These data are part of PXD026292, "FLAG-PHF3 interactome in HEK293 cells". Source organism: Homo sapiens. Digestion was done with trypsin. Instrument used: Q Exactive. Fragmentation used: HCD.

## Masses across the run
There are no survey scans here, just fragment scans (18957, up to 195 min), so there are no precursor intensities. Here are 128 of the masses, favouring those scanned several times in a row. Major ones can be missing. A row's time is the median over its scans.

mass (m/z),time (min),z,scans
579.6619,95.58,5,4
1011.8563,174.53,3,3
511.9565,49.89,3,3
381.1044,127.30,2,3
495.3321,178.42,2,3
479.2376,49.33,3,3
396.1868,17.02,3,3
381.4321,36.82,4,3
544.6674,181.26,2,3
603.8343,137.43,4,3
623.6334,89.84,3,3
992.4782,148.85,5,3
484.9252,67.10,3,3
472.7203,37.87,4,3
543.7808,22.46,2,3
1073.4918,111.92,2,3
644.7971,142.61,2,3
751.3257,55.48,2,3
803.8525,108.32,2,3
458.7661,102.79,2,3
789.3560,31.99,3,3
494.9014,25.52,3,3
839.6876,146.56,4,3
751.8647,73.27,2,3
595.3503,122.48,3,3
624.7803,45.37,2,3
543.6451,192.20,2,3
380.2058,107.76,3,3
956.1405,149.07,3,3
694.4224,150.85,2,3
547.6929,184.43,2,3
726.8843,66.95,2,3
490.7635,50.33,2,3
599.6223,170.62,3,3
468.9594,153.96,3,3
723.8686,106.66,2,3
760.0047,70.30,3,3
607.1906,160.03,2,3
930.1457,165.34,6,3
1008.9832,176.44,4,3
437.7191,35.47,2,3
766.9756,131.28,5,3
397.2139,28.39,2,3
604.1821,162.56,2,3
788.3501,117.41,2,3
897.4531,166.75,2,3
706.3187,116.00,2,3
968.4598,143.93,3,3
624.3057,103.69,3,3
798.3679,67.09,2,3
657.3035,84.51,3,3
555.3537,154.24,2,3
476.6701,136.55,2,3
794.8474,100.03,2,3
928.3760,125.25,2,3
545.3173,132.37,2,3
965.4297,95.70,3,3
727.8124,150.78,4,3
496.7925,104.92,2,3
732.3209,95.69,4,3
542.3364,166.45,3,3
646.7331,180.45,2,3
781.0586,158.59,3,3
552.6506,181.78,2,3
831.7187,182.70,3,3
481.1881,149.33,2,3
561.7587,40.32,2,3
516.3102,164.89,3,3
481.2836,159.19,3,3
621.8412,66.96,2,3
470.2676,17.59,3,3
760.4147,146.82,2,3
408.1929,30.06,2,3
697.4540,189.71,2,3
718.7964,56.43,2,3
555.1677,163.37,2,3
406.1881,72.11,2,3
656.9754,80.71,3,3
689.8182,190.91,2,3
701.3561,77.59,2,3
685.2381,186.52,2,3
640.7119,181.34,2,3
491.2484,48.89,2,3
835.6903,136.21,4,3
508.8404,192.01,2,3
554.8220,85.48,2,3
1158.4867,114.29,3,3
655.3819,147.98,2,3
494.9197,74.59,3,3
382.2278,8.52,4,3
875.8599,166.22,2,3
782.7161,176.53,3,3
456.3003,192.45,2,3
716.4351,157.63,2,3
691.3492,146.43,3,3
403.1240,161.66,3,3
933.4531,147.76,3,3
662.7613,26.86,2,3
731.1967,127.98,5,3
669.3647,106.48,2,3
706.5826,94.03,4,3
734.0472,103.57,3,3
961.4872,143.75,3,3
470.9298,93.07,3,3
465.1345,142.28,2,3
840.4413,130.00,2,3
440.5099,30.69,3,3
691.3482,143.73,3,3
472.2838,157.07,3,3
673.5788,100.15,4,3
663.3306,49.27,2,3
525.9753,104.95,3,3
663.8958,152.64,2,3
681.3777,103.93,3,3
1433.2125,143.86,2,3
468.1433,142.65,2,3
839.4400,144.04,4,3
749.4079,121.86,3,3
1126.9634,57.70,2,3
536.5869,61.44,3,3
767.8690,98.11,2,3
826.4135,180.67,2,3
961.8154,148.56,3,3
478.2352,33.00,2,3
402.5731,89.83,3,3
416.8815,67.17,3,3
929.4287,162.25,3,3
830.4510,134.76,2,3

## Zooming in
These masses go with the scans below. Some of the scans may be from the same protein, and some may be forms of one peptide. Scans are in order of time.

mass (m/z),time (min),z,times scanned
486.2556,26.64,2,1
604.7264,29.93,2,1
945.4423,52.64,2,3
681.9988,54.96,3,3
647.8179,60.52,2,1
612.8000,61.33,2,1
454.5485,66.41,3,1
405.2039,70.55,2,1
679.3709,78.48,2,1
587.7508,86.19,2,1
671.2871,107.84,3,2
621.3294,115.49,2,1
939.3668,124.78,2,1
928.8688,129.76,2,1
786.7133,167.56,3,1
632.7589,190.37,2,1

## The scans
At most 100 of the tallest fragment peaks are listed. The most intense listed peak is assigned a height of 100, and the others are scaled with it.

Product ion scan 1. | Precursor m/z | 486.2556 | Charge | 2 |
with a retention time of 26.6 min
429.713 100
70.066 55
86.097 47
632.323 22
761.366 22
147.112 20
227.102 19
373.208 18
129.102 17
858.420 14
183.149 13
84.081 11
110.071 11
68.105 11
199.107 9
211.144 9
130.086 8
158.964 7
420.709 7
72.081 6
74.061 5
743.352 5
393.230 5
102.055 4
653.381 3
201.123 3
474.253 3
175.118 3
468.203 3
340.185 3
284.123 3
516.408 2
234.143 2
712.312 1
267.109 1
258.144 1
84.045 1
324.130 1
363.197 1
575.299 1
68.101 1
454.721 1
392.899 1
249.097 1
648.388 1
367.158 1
Peptide: no reliable match

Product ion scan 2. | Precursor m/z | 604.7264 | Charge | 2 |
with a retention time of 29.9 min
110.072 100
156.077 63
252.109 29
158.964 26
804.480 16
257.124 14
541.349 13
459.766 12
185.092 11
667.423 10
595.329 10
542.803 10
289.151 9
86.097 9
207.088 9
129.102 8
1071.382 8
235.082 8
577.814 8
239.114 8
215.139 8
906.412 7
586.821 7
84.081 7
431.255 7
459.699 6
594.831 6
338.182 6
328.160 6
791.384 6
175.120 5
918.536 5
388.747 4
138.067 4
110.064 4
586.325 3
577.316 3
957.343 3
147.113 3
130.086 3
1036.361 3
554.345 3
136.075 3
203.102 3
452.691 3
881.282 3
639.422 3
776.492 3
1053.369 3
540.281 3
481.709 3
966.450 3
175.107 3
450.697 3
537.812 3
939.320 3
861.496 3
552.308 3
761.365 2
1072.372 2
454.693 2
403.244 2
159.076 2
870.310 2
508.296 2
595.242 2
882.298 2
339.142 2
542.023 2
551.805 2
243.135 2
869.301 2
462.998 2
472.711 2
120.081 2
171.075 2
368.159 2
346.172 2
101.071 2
Peptide: HNSYTC(+45.99)EATH
ID confidence: 99%
Ions assigned: 110.07 (immonium H), 156.08 (y1), 252.11 (b2), 257.12 (y2), 1071.38 (y9), 235.08 (b2-NH3), 239.11 (y2-H2O), 328.16 (y3), 138.07 (y1-H2O), 957.34 (y8), 1036.36 (b9-NH3), 136.08 (immonium Y), 881.28 (b7), 1053.37 (b9), 939.32 (y8-H2O), 870.31 (y7), 339.14 (b3)

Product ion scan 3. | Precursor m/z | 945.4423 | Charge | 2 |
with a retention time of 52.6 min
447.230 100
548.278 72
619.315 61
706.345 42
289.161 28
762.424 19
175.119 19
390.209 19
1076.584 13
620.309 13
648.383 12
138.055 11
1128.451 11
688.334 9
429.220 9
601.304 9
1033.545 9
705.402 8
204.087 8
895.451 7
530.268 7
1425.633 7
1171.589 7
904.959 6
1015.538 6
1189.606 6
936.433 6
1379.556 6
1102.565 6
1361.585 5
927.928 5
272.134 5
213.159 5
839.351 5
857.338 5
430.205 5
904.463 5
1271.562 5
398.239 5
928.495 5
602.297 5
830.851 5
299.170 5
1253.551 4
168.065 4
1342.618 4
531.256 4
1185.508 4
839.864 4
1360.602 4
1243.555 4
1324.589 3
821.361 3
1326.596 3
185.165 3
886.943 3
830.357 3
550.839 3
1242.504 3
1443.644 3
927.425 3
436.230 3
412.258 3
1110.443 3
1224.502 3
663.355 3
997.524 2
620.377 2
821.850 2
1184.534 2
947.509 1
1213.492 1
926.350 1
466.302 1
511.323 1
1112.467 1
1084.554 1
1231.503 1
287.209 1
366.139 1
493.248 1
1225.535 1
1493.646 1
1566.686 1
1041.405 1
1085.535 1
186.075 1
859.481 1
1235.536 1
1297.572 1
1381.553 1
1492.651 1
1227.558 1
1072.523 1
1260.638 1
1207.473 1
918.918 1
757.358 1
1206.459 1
Peptide: VLGQLHGGPSSC(+47.98)SATGTNR
ID confidence: 90%
Source protein: Protease 1 (P15636, Achromobacter lyticus), a common contaminant
Ions assigned: 447.23 (y4), 548.28 (y5), 619.32 (y6), 706.35 (y7), 289.16 (y2), 762.42 (b8), 175.12 (y1), 390.21 (y3), 648.38 (b6), 1128.45 (y11), 688.33 (y7-H2O), 429.22 (y4-H2O), 601.30 (y6-H2O), 1033.55 (b11), 705.40 (b7), 530.27 (y5-H2O), 1425.63 (b15-H2O), 1015.54 (b11-H2O), 936.43 (precursor-H2O++), 1379.56 (y14), 272.13 (y2-NH3), 213.16 (b2), 857.34 (y8), 430.21 (y4-NH3), 1271.56 (b13), 398.24 (b4), 928.50 (b10-H2O), 830.85 (y17-NH3++), 299.17 (internal LGQ), 1253.55 (b13-H2O), 531.26 (y5-NH3), 1324.59 (b14-H2O), 185.17 (a2), 830.36 (y17-H2O++), 1242.50 (y13), 1443.64 (b15), 436.23 (internal GQLH), 412.26 (internal LGQL), 1110.44 (y11-H2O), 1224.50 (y13-H2O), 1184.53 (b12), 511.32 (b5), 1493.65 (y15 13C), 859.48 (b9), 1492.65 (y15)

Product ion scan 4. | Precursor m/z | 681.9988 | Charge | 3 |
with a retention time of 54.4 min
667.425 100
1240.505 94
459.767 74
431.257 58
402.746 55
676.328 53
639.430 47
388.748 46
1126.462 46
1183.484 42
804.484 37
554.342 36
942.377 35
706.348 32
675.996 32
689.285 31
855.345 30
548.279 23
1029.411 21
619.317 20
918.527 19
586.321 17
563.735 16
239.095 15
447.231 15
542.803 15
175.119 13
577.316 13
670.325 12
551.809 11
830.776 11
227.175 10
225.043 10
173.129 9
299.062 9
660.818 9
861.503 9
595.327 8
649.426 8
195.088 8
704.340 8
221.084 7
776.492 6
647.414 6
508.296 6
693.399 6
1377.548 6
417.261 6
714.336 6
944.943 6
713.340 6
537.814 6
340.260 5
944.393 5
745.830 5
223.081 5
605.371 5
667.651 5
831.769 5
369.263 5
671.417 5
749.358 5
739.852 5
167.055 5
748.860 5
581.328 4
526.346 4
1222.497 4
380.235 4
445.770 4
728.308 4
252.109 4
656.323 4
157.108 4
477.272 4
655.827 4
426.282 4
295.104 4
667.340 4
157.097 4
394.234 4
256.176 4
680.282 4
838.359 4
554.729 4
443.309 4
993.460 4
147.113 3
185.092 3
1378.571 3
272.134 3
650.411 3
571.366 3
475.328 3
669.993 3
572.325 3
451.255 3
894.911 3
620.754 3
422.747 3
Against scan 3, this peptide measures about 154.10 Da heavier. Recurring here: that scan's y1, y4, y5, y6 and y7.
Peptide: RVLGQLHGGPSSC(+45.99)SATGTNR
ID confidence: 99%
Source protein: Protease 1 (P15636, Achromobacter lyticus), a common contaminant
Ions assigned: 667.43 (b6), 1240.51 (y13), 459.77 (b9++), 431.26 (b8++), 402.75 (b7++), 676.33 (precursor-NH3+++), 639.43 (a6), 1126.46 (y11), 1183.48 (y12), 804.48 (b7), 554.34 (b5), 942.38 (y9), 706.35 (y7), 676.00 (precursor-H2O+++), 689.29 (y14++), 855.35 (y8), 548.28 (y5), 1029.41 (y10), 619.32 (y6), 918.53 (b9), 586.32 (b12-H2O++), 563.74 (y11++), 447.23 (y4), 542.80 (b11-H2O++), 175.12 (y1), 551.81 (b11++), 660.82 (b13-H2O++), 861.50 (b8), 595.33 (b12++), 195.09 (internal HG), 704.34 (b14-H2O++), 776.49 (a7), 508.30 (b10++), 713.34 (b14++), 745.83 (y15++), 369.26 (b3), 749.36 (b15++ 13C), 739.85 (b15-H2O++), 748.86 (b15++), 526.35 (a5), 1222.50 (y13-H2O), 252.11 (internal HGG), 157.11 (y1-H2O), 426.28 (b4), 157.10 (internal PS-CO), 394.23 (b7-NH3++), 256.18 (b2), 680.28 (y14-H2O++), 554.73 (y11-H2O++), 185.09 (internal PS), 272.13 (y2-NH3), 451.26 (b9-NH3++), 894.91 (y18++), 620.75 (y13++), 422.75 (b8-NH3++)

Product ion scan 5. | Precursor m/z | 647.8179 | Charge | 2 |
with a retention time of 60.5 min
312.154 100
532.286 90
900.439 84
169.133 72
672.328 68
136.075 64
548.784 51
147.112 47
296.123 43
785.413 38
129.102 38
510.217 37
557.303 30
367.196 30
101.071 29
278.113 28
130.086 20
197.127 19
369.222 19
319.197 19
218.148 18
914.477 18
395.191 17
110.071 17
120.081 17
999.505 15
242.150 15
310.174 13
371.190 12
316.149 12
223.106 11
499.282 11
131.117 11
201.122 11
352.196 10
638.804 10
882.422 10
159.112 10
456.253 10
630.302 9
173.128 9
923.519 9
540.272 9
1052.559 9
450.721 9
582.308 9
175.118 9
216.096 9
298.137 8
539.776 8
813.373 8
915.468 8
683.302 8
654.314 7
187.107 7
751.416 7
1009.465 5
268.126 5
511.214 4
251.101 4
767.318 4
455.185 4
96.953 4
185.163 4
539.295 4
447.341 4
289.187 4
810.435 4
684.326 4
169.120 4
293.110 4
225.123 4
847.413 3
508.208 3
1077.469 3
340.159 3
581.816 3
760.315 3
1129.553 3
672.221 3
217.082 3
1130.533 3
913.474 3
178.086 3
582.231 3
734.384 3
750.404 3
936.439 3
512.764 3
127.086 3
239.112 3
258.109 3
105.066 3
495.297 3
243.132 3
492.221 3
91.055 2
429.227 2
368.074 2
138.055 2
Peptide: (-17.03)-QSPVDIDTHTAK
ID confidence: 99%
Source protein: Carbonic anhydrase 2 (CA2, P00918)
Ions assigned: 312.15 (internal PVD), 900.44 (y8), 169.13 (internal PV-CO), 672.33 (y6), 548.78 (y10++), 147.11 (y1), 296.12 (b3), 785.41 (y7), 129.10 (y1-H2O), 510.22 (b5), 557.30 (y5), 367.20 (a4), 101.07 (immonium Q), 278.11 (b3-H2O), 130.09 (y1-NH3), 197.13 (internal PV), 319.20 (y3), 218.15 (y2), 395.19 (b4), 110.07 (immonium H), 999.51 (y9), 201.12 (y2-NH3), 638.80 (precursor-H2O++), 882.42 (y8-H2O), 456.25 (y4), 540.27 (y5-NH3), 450.72 (y8++), 539.78 (y10-H2O++), 654.31 (y6-H2O), 268.13 (a3), 455.19 (internal DTHT), 539.30 (y5-H2O), 1077.47 (b10), 340.16 (internal THT), 217.08 (internal DT), 239.11 (internal TH)

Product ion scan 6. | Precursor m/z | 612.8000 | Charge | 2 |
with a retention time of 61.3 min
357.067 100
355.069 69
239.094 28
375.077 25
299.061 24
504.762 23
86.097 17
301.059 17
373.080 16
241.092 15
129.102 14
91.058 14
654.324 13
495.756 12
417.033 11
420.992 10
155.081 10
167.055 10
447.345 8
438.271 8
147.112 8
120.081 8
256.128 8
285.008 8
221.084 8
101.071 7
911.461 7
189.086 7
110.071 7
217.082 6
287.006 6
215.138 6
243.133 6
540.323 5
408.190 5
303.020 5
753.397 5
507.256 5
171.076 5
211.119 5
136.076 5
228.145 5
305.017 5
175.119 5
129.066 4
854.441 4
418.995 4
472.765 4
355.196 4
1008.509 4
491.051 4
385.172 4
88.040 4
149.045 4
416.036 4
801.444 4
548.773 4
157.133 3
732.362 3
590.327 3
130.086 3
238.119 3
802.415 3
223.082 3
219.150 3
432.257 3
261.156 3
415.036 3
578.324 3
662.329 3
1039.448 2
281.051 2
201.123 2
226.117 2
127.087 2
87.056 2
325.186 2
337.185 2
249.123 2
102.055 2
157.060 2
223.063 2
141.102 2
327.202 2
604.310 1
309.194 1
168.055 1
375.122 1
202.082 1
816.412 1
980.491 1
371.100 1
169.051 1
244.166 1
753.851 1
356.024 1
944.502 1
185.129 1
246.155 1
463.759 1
Peptide: TDPGTVFVM(+15.99)NK
ID confidence: 99%
Source protein: Large ribosomal subunit protein mL39 (MRPL39, Q9NYK5)
Ions assigned: 504.76 (y9++), 129.10 (y1-H2O), 654.32 (y5), 495.76 (y9-H2O++), 147.11 (y1), 120.08 (immonium F), 911.46 (y8), 189.09 (a2), 217.08 (b2), 408.19 (y3), 753.40 (y6), 507.26 (y4), 854.44 (y7), 472.77 (y9-CH4SO++), 1008.51 (y9), 88.04 (immonium D), 590.33 (y5-CH4SO), 130.09 (y1-NH3), 261.16 (y2), 87.06 (immonium N)

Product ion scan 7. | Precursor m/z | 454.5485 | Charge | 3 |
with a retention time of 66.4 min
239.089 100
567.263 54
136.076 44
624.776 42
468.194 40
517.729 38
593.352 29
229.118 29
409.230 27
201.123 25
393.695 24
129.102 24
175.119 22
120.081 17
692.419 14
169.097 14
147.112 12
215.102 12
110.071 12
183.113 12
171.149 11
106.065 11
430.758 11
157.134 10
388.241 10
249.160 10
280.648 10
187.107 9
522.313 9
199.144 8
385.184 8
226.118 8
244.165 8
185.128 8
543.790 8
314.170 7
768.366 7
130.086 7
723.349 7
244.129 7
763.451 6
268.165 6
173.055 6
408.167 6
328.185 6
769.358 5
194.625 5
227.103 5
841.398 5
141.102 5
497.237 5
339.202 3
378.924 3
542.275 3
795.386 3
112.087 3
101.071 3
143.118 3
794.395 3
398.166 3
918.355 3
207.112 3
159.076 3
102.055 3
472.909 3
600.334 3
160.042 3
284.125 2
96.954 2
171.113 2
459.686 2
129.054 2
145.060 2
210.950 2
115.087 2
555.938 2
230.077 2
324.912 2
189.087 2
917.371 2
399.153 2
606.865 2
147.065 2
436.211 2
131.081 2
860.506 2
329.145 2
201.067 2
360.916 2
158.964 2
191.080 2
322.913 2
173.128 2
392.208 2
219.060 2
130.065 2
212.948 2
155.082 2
Peptide: IDVVC(+45.99)PEGDGRR
ID confidence: 99%
Source protein: Protease 1 (P15636, Achromobacter lyticus), a common contaminant
Ions assigned: 567.26 (y10++), 624.78 (y11++), 468.19 (y8++), 517.73 (y9++), 229.12 (b2), 201.12 (a2), 393.70 (y7++), 175.12 (y1), 388.24 (y3), 280.65 (y5++), 385.18 (y7-NH3++), 314.17 (internal DVV), 328.19 (b3), 769.36 (y7-NH3), 194.63 (y3++), 542.28 (y5-H2O), 112.09 (immonium R-NH3), 918.36 (y8-NH3), 102.06 (immonium E), 284.13 (internal PEG), 459.69 (y8-NH3++), 230.08 (internal GDG), 917.37 (y8-H2O), 399.15 (internal PEGD)

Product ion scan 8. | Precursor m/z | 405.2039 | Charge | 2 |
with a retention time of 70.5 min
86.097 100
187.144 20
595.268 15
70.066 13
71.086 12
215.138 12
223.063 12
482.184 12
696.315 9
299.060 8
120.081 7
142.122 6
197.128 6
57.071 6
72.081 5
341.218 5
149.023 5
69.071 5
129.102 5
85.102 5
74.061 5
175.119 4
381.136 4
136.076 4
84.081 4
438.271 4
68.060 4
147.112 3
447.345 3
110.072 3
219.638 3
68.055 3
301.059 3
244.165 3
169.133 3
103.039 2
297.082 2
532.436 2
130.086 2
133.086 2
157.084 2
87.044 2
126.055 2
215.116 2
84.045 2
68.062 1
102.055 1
Peptide: ITLTC(+45.99)GR
ID confidence: 99%
Source protein: Coatomer subunit delta (ARCN1, P48444)
Ions assigned: 86.10 (immonium L/I), 187.14 (a2), 595.27 (y5), 215.14 (b2), 482.18 (y4), 696.32 (y6), 197.13 (b2-H2O), 74.06 (immonium T), 175.12 (y1), 381.14 (y3), 215.12 (y2-NH3)

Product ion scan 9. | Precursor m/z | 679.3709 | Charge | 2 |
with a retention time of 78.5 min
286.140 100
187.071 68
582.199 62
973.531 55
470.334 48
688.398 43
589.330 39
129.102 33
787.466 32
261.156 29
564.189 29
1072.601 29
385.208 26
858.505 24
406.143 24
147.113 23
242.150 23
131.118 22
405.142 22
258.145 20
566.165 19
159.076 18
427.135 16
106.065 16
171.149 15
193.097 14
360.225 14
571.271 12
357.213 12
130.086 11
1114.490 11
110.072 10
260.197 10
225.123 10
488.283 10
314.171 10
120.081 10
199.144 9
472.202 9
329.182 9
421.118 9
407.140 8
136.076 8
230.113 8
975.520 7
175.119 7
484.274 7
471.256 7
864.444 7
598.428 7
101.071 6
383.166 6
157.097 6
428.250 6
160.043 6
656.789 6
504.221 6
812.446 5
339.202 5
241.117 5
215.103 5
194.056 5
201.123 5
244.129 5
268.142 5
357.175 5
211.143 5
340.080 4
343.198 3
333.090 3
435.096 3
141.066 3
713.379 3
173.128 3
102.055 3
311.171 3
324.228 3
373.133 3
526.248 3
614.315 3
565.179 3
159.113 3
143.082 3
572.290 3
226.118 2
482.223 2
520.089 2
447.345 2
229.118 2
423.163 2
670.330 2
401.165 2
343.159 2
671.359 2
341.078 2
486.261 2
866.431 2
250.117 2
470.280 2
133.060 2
Peptide: GEVVDAVVTQVNK
ID confidence: 99%
Source protein: DNA-directed RNA polymerase II subunit RPB7 (POLR2G, P62487)
Ions assigned: 286.14 (b3), 187.07 (b2), 973.53 (y9), 688.40 (y6), 589.33 (y5), 129.10 (y1-H2O), 787.47 (y7), 261.16 (y2), 1072.60 (y10), 385.21 (b4), 858.51 (y8), 147.11 (y1), 258.15 (a3), 159.08 (a2), 171.15 (internal VV-CO), 360.23 (y3), 571.27 (b6), 357.21 (a4), 130.09 (y1-NH3), 488.28 (y4), 314.17 (internal VVD), 199.14 (internal VV), 329.18 (internal VTQ), 230.11 (internal TQ), 471.26 (y4-NH3), 101.07 (immonium Q), 428.25 (internal VVTQ), 215.10 (internal VD), 201.12 (internal VT), 244.13 (y2-NH3), 343.20 (y3-NH3), 173.13 (internal VT-CO), 102.06 (immonium E), 311.17 (internal VTQ-H2O), 482.22 (b5-H2O), 229.12 (internal EV)

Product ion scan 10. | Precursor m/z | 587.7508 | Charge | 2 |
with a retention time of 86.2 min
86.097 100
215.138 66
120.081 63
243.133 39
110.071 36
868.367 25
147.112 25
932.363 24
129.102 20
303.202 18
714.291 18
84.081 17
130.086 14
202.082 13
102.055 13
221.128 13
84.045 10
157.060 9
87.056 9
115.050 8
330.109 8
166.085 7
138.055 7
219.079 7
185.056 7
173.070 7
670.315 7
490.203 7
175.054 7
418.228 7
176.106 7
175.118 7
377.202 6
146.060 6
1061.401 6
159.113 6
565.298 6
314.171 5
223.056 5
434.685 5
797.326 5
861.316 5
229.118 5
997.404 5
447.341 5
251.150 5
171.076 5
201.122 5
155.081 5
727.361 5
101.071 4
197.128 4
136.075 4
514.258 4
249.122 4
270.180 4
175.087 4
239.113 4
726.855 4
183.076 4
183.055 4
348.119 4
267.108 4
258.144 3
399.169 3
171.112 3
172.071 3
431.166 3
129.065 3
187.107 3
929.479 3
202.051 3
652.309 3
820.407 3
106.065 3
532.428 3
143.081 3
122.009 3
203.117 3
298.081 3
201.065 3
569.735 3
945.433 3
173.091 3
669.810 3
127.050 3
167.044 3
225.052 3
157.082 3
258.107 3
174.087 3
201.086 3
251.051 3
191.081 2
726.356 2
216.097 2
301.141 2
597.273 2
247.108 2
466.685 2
Peptide: LEAM(+15.99)C(+45.99)FDGVK
ID confidence: 99%
Source protein: Eukaryotic translation initiation factor 1A, X-chromosomal (EIF1AX, P47813)
Ions assigned: 86.10 (immonium L/I), 215.14 (a2), 120.08 (immonium F), 243.13 (b2), 868.37 (y8-CH4SO), 147.11 (y1), 932.36 (y8), 129.10 (y1-H2O), 303.20 (y3), 714.29 (y6), 84.08 (immonium K-NH3), 130.09 (y1-NH3), 102.06 (immonium E), 84.05 (immonium E-H2O), 330.11 (internal EAM(+15.99)-H2O), 219.08 (internal AM(+15.99)), 418.23 (y4), 1061.40 (y9), 565.30 (y5), 314.17 (b3), 434.69 (y8-CH4SO++), 797.33 (y7-CH4SO), 997.40 (y9-CH4SO), 183.08 (internal EA-H2O), 348.12 (internal EAM(+15.99)), 399.17 (y7-CH4SO++), 431.17 (y7++), 173.09 (internal EA-CO), 201.09 (internal EA), 466.69 (y8++)

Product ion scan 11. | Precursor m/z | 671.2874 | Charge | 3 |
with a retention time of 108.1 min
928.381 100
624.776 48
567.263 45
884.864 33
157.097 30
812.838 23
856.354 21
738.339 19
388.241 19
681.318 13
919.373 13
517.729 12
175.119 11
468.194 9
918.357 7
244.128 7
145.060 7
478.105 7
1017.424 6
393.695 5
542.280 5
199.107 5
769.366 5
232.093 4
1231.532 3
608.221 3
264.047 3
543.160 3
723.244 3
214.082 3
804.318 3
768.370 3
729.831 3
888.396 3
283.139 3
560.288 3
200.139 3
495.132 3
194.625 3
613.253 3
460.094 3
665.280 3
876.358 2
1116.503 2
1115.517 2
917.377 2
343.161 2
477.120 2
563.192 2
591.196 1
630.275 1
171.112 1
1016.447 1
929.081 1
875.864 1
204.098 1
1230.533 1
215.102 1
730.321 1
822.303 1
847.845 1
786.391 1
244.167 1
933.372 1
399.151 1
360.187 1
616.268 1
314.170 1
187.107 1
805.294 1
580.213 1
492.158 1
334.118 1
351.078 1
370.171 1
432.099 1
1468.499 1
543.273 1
Compared with scan 7, the neutral mass is about 650.22 Da heavier. Shared peaks include scan 7's y1, y3, y3++, y7++, y8++, y9++, y10++ and y11++.
Peptide: GVSGSC(+45.99)NIDVVC(+45.99)PEGDGRR
ID confidence: 99%
Source protein: Protease 1 (P15636, Achromobacter lyticus), a common contaminant
Ions assigned: 928.38 (y17++), 624.78 (y11++), 567.26 (y10++), 884.86 (y16++), 157.10 (b2), 812.84 (y14++), 856.35 (y15++), 738.34 (y13++), 388.24 (y3), 681.32 (y12++), 919.37 (b18++), 517.73 (y9++), 175.12 (y1), 468.19 (y8++), 918.36 (y8-NH3), 244.13 (b3), 145.06 (internal SG), 1017.42 (y9-NH3), 393.70 (y7++), 542.28 (y5-H2O), 232.09 (internal SGS), 264.05 (internal C(+45.99)N), 214.08 (internal SGS-H2O), 804.32 (y14-NH3++), 768.37 (y7-H2O), 729.83 (y13-NH3++), 283.14 (b4-H2O), 560.29 (y5), 194.63 (y3++), 665.28 (precursor-H2O+++), 876.36 (y16-NH3++), 1115.52 (y10-H2O), 917.38 (y8-H2O), 343.16 (internal NID), 1016.45 (y9-H2O), 875.86 (y16-H2O++), 1230.53 (y11-H2O), 215.10 (internal DV), 847.85 (y15-NH3++), 786.39 (y7), 399.15 (internal PEGD), 616.27 (y11-NH3++), 314.17 (internal DVV), 187.11 (internal VS), 492.16 (internal C(+45.99)NID), 351.08 (internal SC(+45.99)N), 370.17 (b5-H2O)

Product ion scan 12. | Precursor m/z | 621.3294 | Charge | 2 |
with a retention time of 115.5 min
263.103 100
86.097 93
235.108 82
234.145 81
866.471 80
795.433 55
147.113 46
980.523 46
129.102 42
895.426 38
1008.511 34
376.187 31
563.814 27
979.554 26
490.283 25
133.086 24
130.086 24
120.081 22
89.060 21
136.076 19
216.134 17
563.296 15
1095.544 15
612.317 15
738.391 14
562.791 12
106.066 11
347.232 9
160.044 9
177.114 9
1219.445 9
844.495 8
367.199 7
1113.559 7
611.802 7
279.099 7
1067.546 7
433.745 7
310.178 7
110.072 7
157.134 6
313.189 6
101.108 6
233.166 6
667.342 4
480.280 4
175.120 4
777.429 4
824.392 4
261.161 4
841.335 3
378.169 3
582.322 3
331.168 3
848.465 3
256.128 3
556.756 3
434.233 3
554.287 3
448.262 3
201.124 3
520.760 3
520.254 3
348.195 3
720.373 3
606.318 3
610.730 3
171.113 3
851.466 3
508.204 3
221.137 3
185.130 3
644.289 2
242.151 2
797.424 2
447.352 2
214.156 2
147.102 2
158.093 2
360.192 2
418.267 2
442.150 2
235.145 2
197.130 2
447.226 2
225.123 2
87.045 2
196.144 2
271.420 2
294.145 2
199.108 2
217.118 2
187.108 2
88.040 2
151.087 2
Peptide: no peptide assigned

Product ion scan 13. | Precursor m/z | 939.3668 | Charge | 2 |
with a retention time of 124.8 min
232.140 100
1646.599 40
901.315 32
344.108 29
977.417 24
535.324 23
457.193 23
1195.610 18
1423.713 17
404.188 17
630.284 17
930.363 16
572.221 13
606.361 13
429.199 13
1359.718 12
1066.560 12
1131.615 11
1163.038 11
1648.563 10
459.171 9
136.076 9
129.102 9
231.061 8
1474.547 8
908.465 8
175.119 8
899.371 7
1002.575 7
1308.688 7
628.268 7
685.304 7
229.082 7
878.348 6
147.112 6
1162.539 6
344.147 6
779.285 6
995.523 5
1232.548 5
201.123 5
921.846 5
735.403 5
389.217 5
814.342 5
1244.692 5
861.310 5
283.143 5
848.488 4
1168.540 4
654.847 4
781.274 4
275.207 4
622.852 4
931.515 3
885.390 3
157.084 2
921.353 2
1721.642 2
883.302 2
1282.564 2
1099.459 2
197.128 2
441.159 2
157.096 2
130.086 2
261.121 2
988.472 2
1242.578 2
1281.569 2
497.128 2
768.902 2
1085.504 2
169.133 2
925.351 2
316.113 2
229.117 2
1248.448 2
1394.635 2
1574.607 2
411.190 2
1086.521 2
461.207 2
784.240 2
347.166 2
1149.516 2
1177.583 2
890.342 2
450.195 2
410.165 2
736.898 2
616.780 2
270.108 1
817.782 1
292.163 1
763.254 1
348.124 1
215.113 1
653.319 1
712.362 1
Against scan 11, this peptide measures about 134.12 Da lighter. Shared peaks include that scan's b2 and y1. Shifted by that mass, divided by the ion's charge: that scan's y17++ to 861.31 (y16++ here).
Peptide: GVSGSC(+45.99)NIDVVC(+45.99)PEGDGR + a sodium ion in place of a proton (+21.982 Da) (site open)
ID confidence: 90%
Source protein: Protease 1 (P15636, Achromobacter lyticus), a common contaminant
Ions assigned: 232.14 (y2), 1646.60 (b16), 901.32 (b9), 977.42 (y9), 404.19 (y4), 630.28 (y6), 930.36 (precursor-H2O++), 129.10 (a2), 1474.55 (b14), 175.12 (y1), 878.35 (y8), 779.29 (y7), 861.31 (y16++), 283.14 (b4-H2O), 1721.64 (y16), 883.30 (b9-H2O), 1099.46 (b11), 157.10 (b2), 1248.45 (b12), 347.17 (y3), 215.11 (y2-NH3)

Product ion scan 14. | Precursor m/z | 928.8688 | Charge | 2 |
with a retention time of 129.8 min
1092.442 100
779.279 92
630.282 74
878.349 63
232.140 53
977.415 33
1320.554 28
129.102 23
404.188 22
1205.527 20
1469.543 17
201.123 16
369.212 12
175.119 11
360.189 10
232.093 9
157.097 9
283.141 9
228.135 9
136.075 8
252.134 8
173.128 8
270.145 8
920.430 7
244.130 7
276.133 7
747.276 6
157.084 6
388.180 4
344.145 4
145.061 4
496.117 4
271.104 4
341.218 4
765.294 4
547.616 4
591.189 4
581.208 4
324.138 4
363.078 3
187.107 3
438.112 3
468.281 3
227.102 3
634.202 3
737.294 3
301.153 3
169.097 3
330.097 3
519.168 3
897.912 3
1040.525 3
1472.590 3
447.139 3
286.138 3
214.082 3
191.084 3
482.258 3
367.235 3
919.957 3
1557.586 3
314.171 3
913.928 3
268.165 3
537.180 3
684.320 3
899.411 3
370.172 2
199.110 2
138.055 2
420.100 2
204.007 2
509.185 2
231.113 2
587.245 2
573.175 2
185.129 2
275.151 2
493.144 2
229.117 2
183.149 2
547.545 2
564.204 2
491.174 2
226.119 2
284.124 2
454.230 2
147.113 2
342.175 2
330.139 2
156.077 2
Against scan 13, this peptide measures about 21.00 Da lighter. Recurring here: scan 13's b2, y1, y2, y4, y6, y7, y8 and y9.
Peptide: GVSGSC(+45.99)N(+0.98)IDVVC(+45.99)PEGDGR
ID confidence: 99%
Source protein: Protease 1 (P15636, Achromobacter lyticus), a common contaminant
Ions assigned: 1092.44 (y10), 779.28 (y7), 630.28 (y6), 878.35 (y8), 232.14 (y2), 977.42 (y9), 1320.55 (y12), 129.10 (a2), 404.19 (y4), 1205.53 (y11), 1469.54 (y13), 201.12 (internal N(+0.98)I-CO), 175.12 (y1), 360.19 (a5), 232.09 (internal SGS), 157.10 (b2), 283.14 (b4-H2O), 244.13 (b3), 747.28 (b8-H2O), 388.18 (b5), 344.15 (internal N(+0.98)ID), 145.06 (internal SG), 765.29 (b8), 187.11 (internal VS), 227.10 (internal PE), 634.20 (b7-H2O), 737.29 (a8), 301.15 (b4), 169.10 (internal VS-H2O), 519.17 (b6-H2O), 214.08 (internal SGS-H2O), 314.17 (internal DVV), 537.18 (b6), 370.17 (b5-H2O), 199.11 (internal PE-CO), 509.19 (a6), 493.14 (internal C(+45.99)N(+0.98)ID), 229.12 (internal N(+0.98)I), 226.12 (b3-H2O), 284.12 (internal PEG), 330.14 (y3-NH3)

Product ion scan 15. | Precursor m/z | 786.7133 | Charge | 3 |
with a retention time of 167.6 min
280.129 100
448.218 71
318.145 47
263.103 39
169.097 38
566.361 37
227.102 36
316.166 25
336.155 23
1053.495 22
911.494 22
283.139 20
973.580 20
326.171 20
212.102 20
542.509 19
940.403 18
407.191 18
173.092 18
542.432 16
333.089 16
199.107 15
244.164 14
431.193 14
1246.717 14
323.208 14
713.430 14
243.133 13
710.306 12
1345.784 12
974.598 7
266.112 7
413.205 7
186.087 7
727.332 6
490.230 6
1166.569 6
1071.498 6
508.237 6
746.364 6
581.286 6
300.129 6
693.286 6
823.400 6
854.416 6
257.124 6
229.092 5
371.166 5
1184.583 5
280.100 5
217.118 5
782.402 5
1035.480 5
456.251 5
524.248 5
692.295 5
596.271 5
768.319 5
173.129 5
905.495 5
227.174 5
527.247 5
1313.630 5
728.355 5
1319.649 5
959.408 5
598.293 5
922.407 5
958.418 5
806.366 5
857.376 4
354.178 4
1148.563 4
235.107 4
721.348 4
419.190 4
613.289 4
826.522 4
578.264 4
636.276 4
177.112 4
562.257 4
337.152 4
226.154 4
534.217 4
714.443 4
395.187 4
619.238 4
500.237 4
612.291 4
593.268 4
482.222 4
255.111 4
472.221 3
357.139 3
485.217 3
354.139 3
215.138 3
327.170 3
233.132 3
Peptide: ATYATSDFTLLELNNAANPAFN
ID confidence: 99%
Source protein: Protease 1 (P15636, Achromobacter lyticus), a common contaminant
Ions assigned: 280.13 (y2), 448.22 (y4), 318.15 (b3-H2O), 263.10 (y2-NH3), 316.17 (internal PAF), 336.16 (b3), 1053.50 (b10-H2O), 283.14 (internal ANP), 940.40 (b9-H2O), 407.19 (b4), 173.09 (b2), 431.19 (y4-NH3), 710.31 (b7), 490.23 (b5-H2O), 1166.57 (b11-H2O), 1071.50 (b10), 508.24 (b5), 300.13 (internal NNA), 257.12 (internal NAA), 371.17 (internal NNAA), 1184.58 (b11), 692.30 (b7-H2O), 1313.63 (b12), 958.42 (b9), 857.38 (b8), 354.18 (internal AANP), 562.26 (y5)

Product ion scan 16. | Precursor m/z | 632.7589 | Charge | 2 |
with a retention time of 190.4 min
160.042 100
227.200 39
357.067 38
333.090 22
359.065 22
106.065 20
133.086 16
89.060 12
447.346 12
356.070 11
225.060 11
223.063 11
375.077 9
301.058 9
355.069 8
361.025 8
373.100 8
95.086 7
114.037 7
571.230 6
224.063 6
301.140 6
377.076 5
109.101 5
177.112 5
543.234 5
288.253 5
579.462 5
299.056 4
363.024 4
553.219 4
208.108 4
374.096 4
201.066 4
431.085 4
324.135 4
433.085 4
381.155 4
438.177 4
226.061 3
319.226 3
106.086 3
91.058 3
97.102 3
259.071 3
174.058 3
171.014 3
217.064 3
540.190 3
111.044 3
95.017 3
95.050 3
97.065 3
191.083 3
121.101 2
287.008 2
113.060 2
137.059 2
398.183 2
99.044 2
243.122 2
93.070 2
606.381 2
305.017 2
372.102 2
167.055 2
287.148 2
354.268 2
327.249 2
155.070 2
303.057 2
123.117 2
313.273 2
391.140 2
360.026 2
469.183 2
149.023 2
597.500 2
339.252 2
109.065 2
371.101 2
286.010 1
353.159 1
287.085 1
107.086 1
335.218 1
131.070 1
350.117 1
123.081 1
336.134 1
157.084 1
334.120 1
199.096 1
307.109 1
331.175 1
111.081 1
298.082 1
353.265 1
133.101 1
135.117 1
Peptide: unknown

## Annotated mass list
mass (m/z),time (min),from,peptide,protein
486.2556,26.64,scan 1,unassigned,-
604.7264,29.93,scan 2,HNSYTC(+45.99)EATH,-
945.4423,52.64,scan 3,VLGQLHGGPSSC(+47.98)SATGTNR,"Protease 1 (P15636) of Achromobacter lyticus, a contaminant"
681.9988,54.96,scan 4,RVLGQLHGGPSSC(+45.99)SATGTNR,"Protease 1 (P15636) of Achromobacter lyticus, a contaminant"
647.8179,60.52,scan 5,(-17.03)-QSPVDIDTHTAK,CA2
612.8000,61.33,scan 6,TDPGTVFVM(+15.99)NK,MRPL39
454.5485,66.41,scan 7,IDVVC(+45.99)PEGDGRR,"Protease 1 (P15636) of Achromobacter lyticus, a contaminant"
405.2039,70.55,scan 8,ITLTC(+45.99)GR,ARCN1
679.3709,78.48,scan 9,GEVVDAVVTQVNK,POLR2G
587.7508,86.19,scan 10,LEAM(+15.99)C(+45.99)FDGVK,EIF1AX
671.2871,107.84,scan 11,GVSGSC(+45.99)NIDVVC(+45.99)PEGDGRR,"Protease 1 (P15636) of Achromobacter lyticus, a contaminant"
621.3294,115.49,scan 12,unassigned,-
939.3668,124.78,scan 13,"GVSGSC(+45.99)NIDVVC(+45.99)PEGDGR, carrying a sodium ion in place of a proton (+21.982 Da) at an undetermined site","Protease 1 (P15636) of Achromobacter lyticus, a contaminant"
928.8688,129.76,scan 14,GVSGSC(+45.99)N(+0.98)IDVVC(+45.99)PEGDGR,"Protease 1 (P15636) of Achromobacter lyticus, a contaminant"
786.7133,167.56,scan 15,ATYATSDFTLLELNNAANPAFN,"Protease 1 (P15636) of Achromobacter lyticus, a contaminant"
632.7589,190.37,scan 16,unassigned,-

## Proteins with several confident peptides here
- Scans 3, 4, 7, 11, 13, 14 and 15: 6 peptides of Protease 1 (P15636, Achromobacter lyticus), a common contaminant. These scans cover residues 206-224, 312-333 and 409-428 of its 653 residues.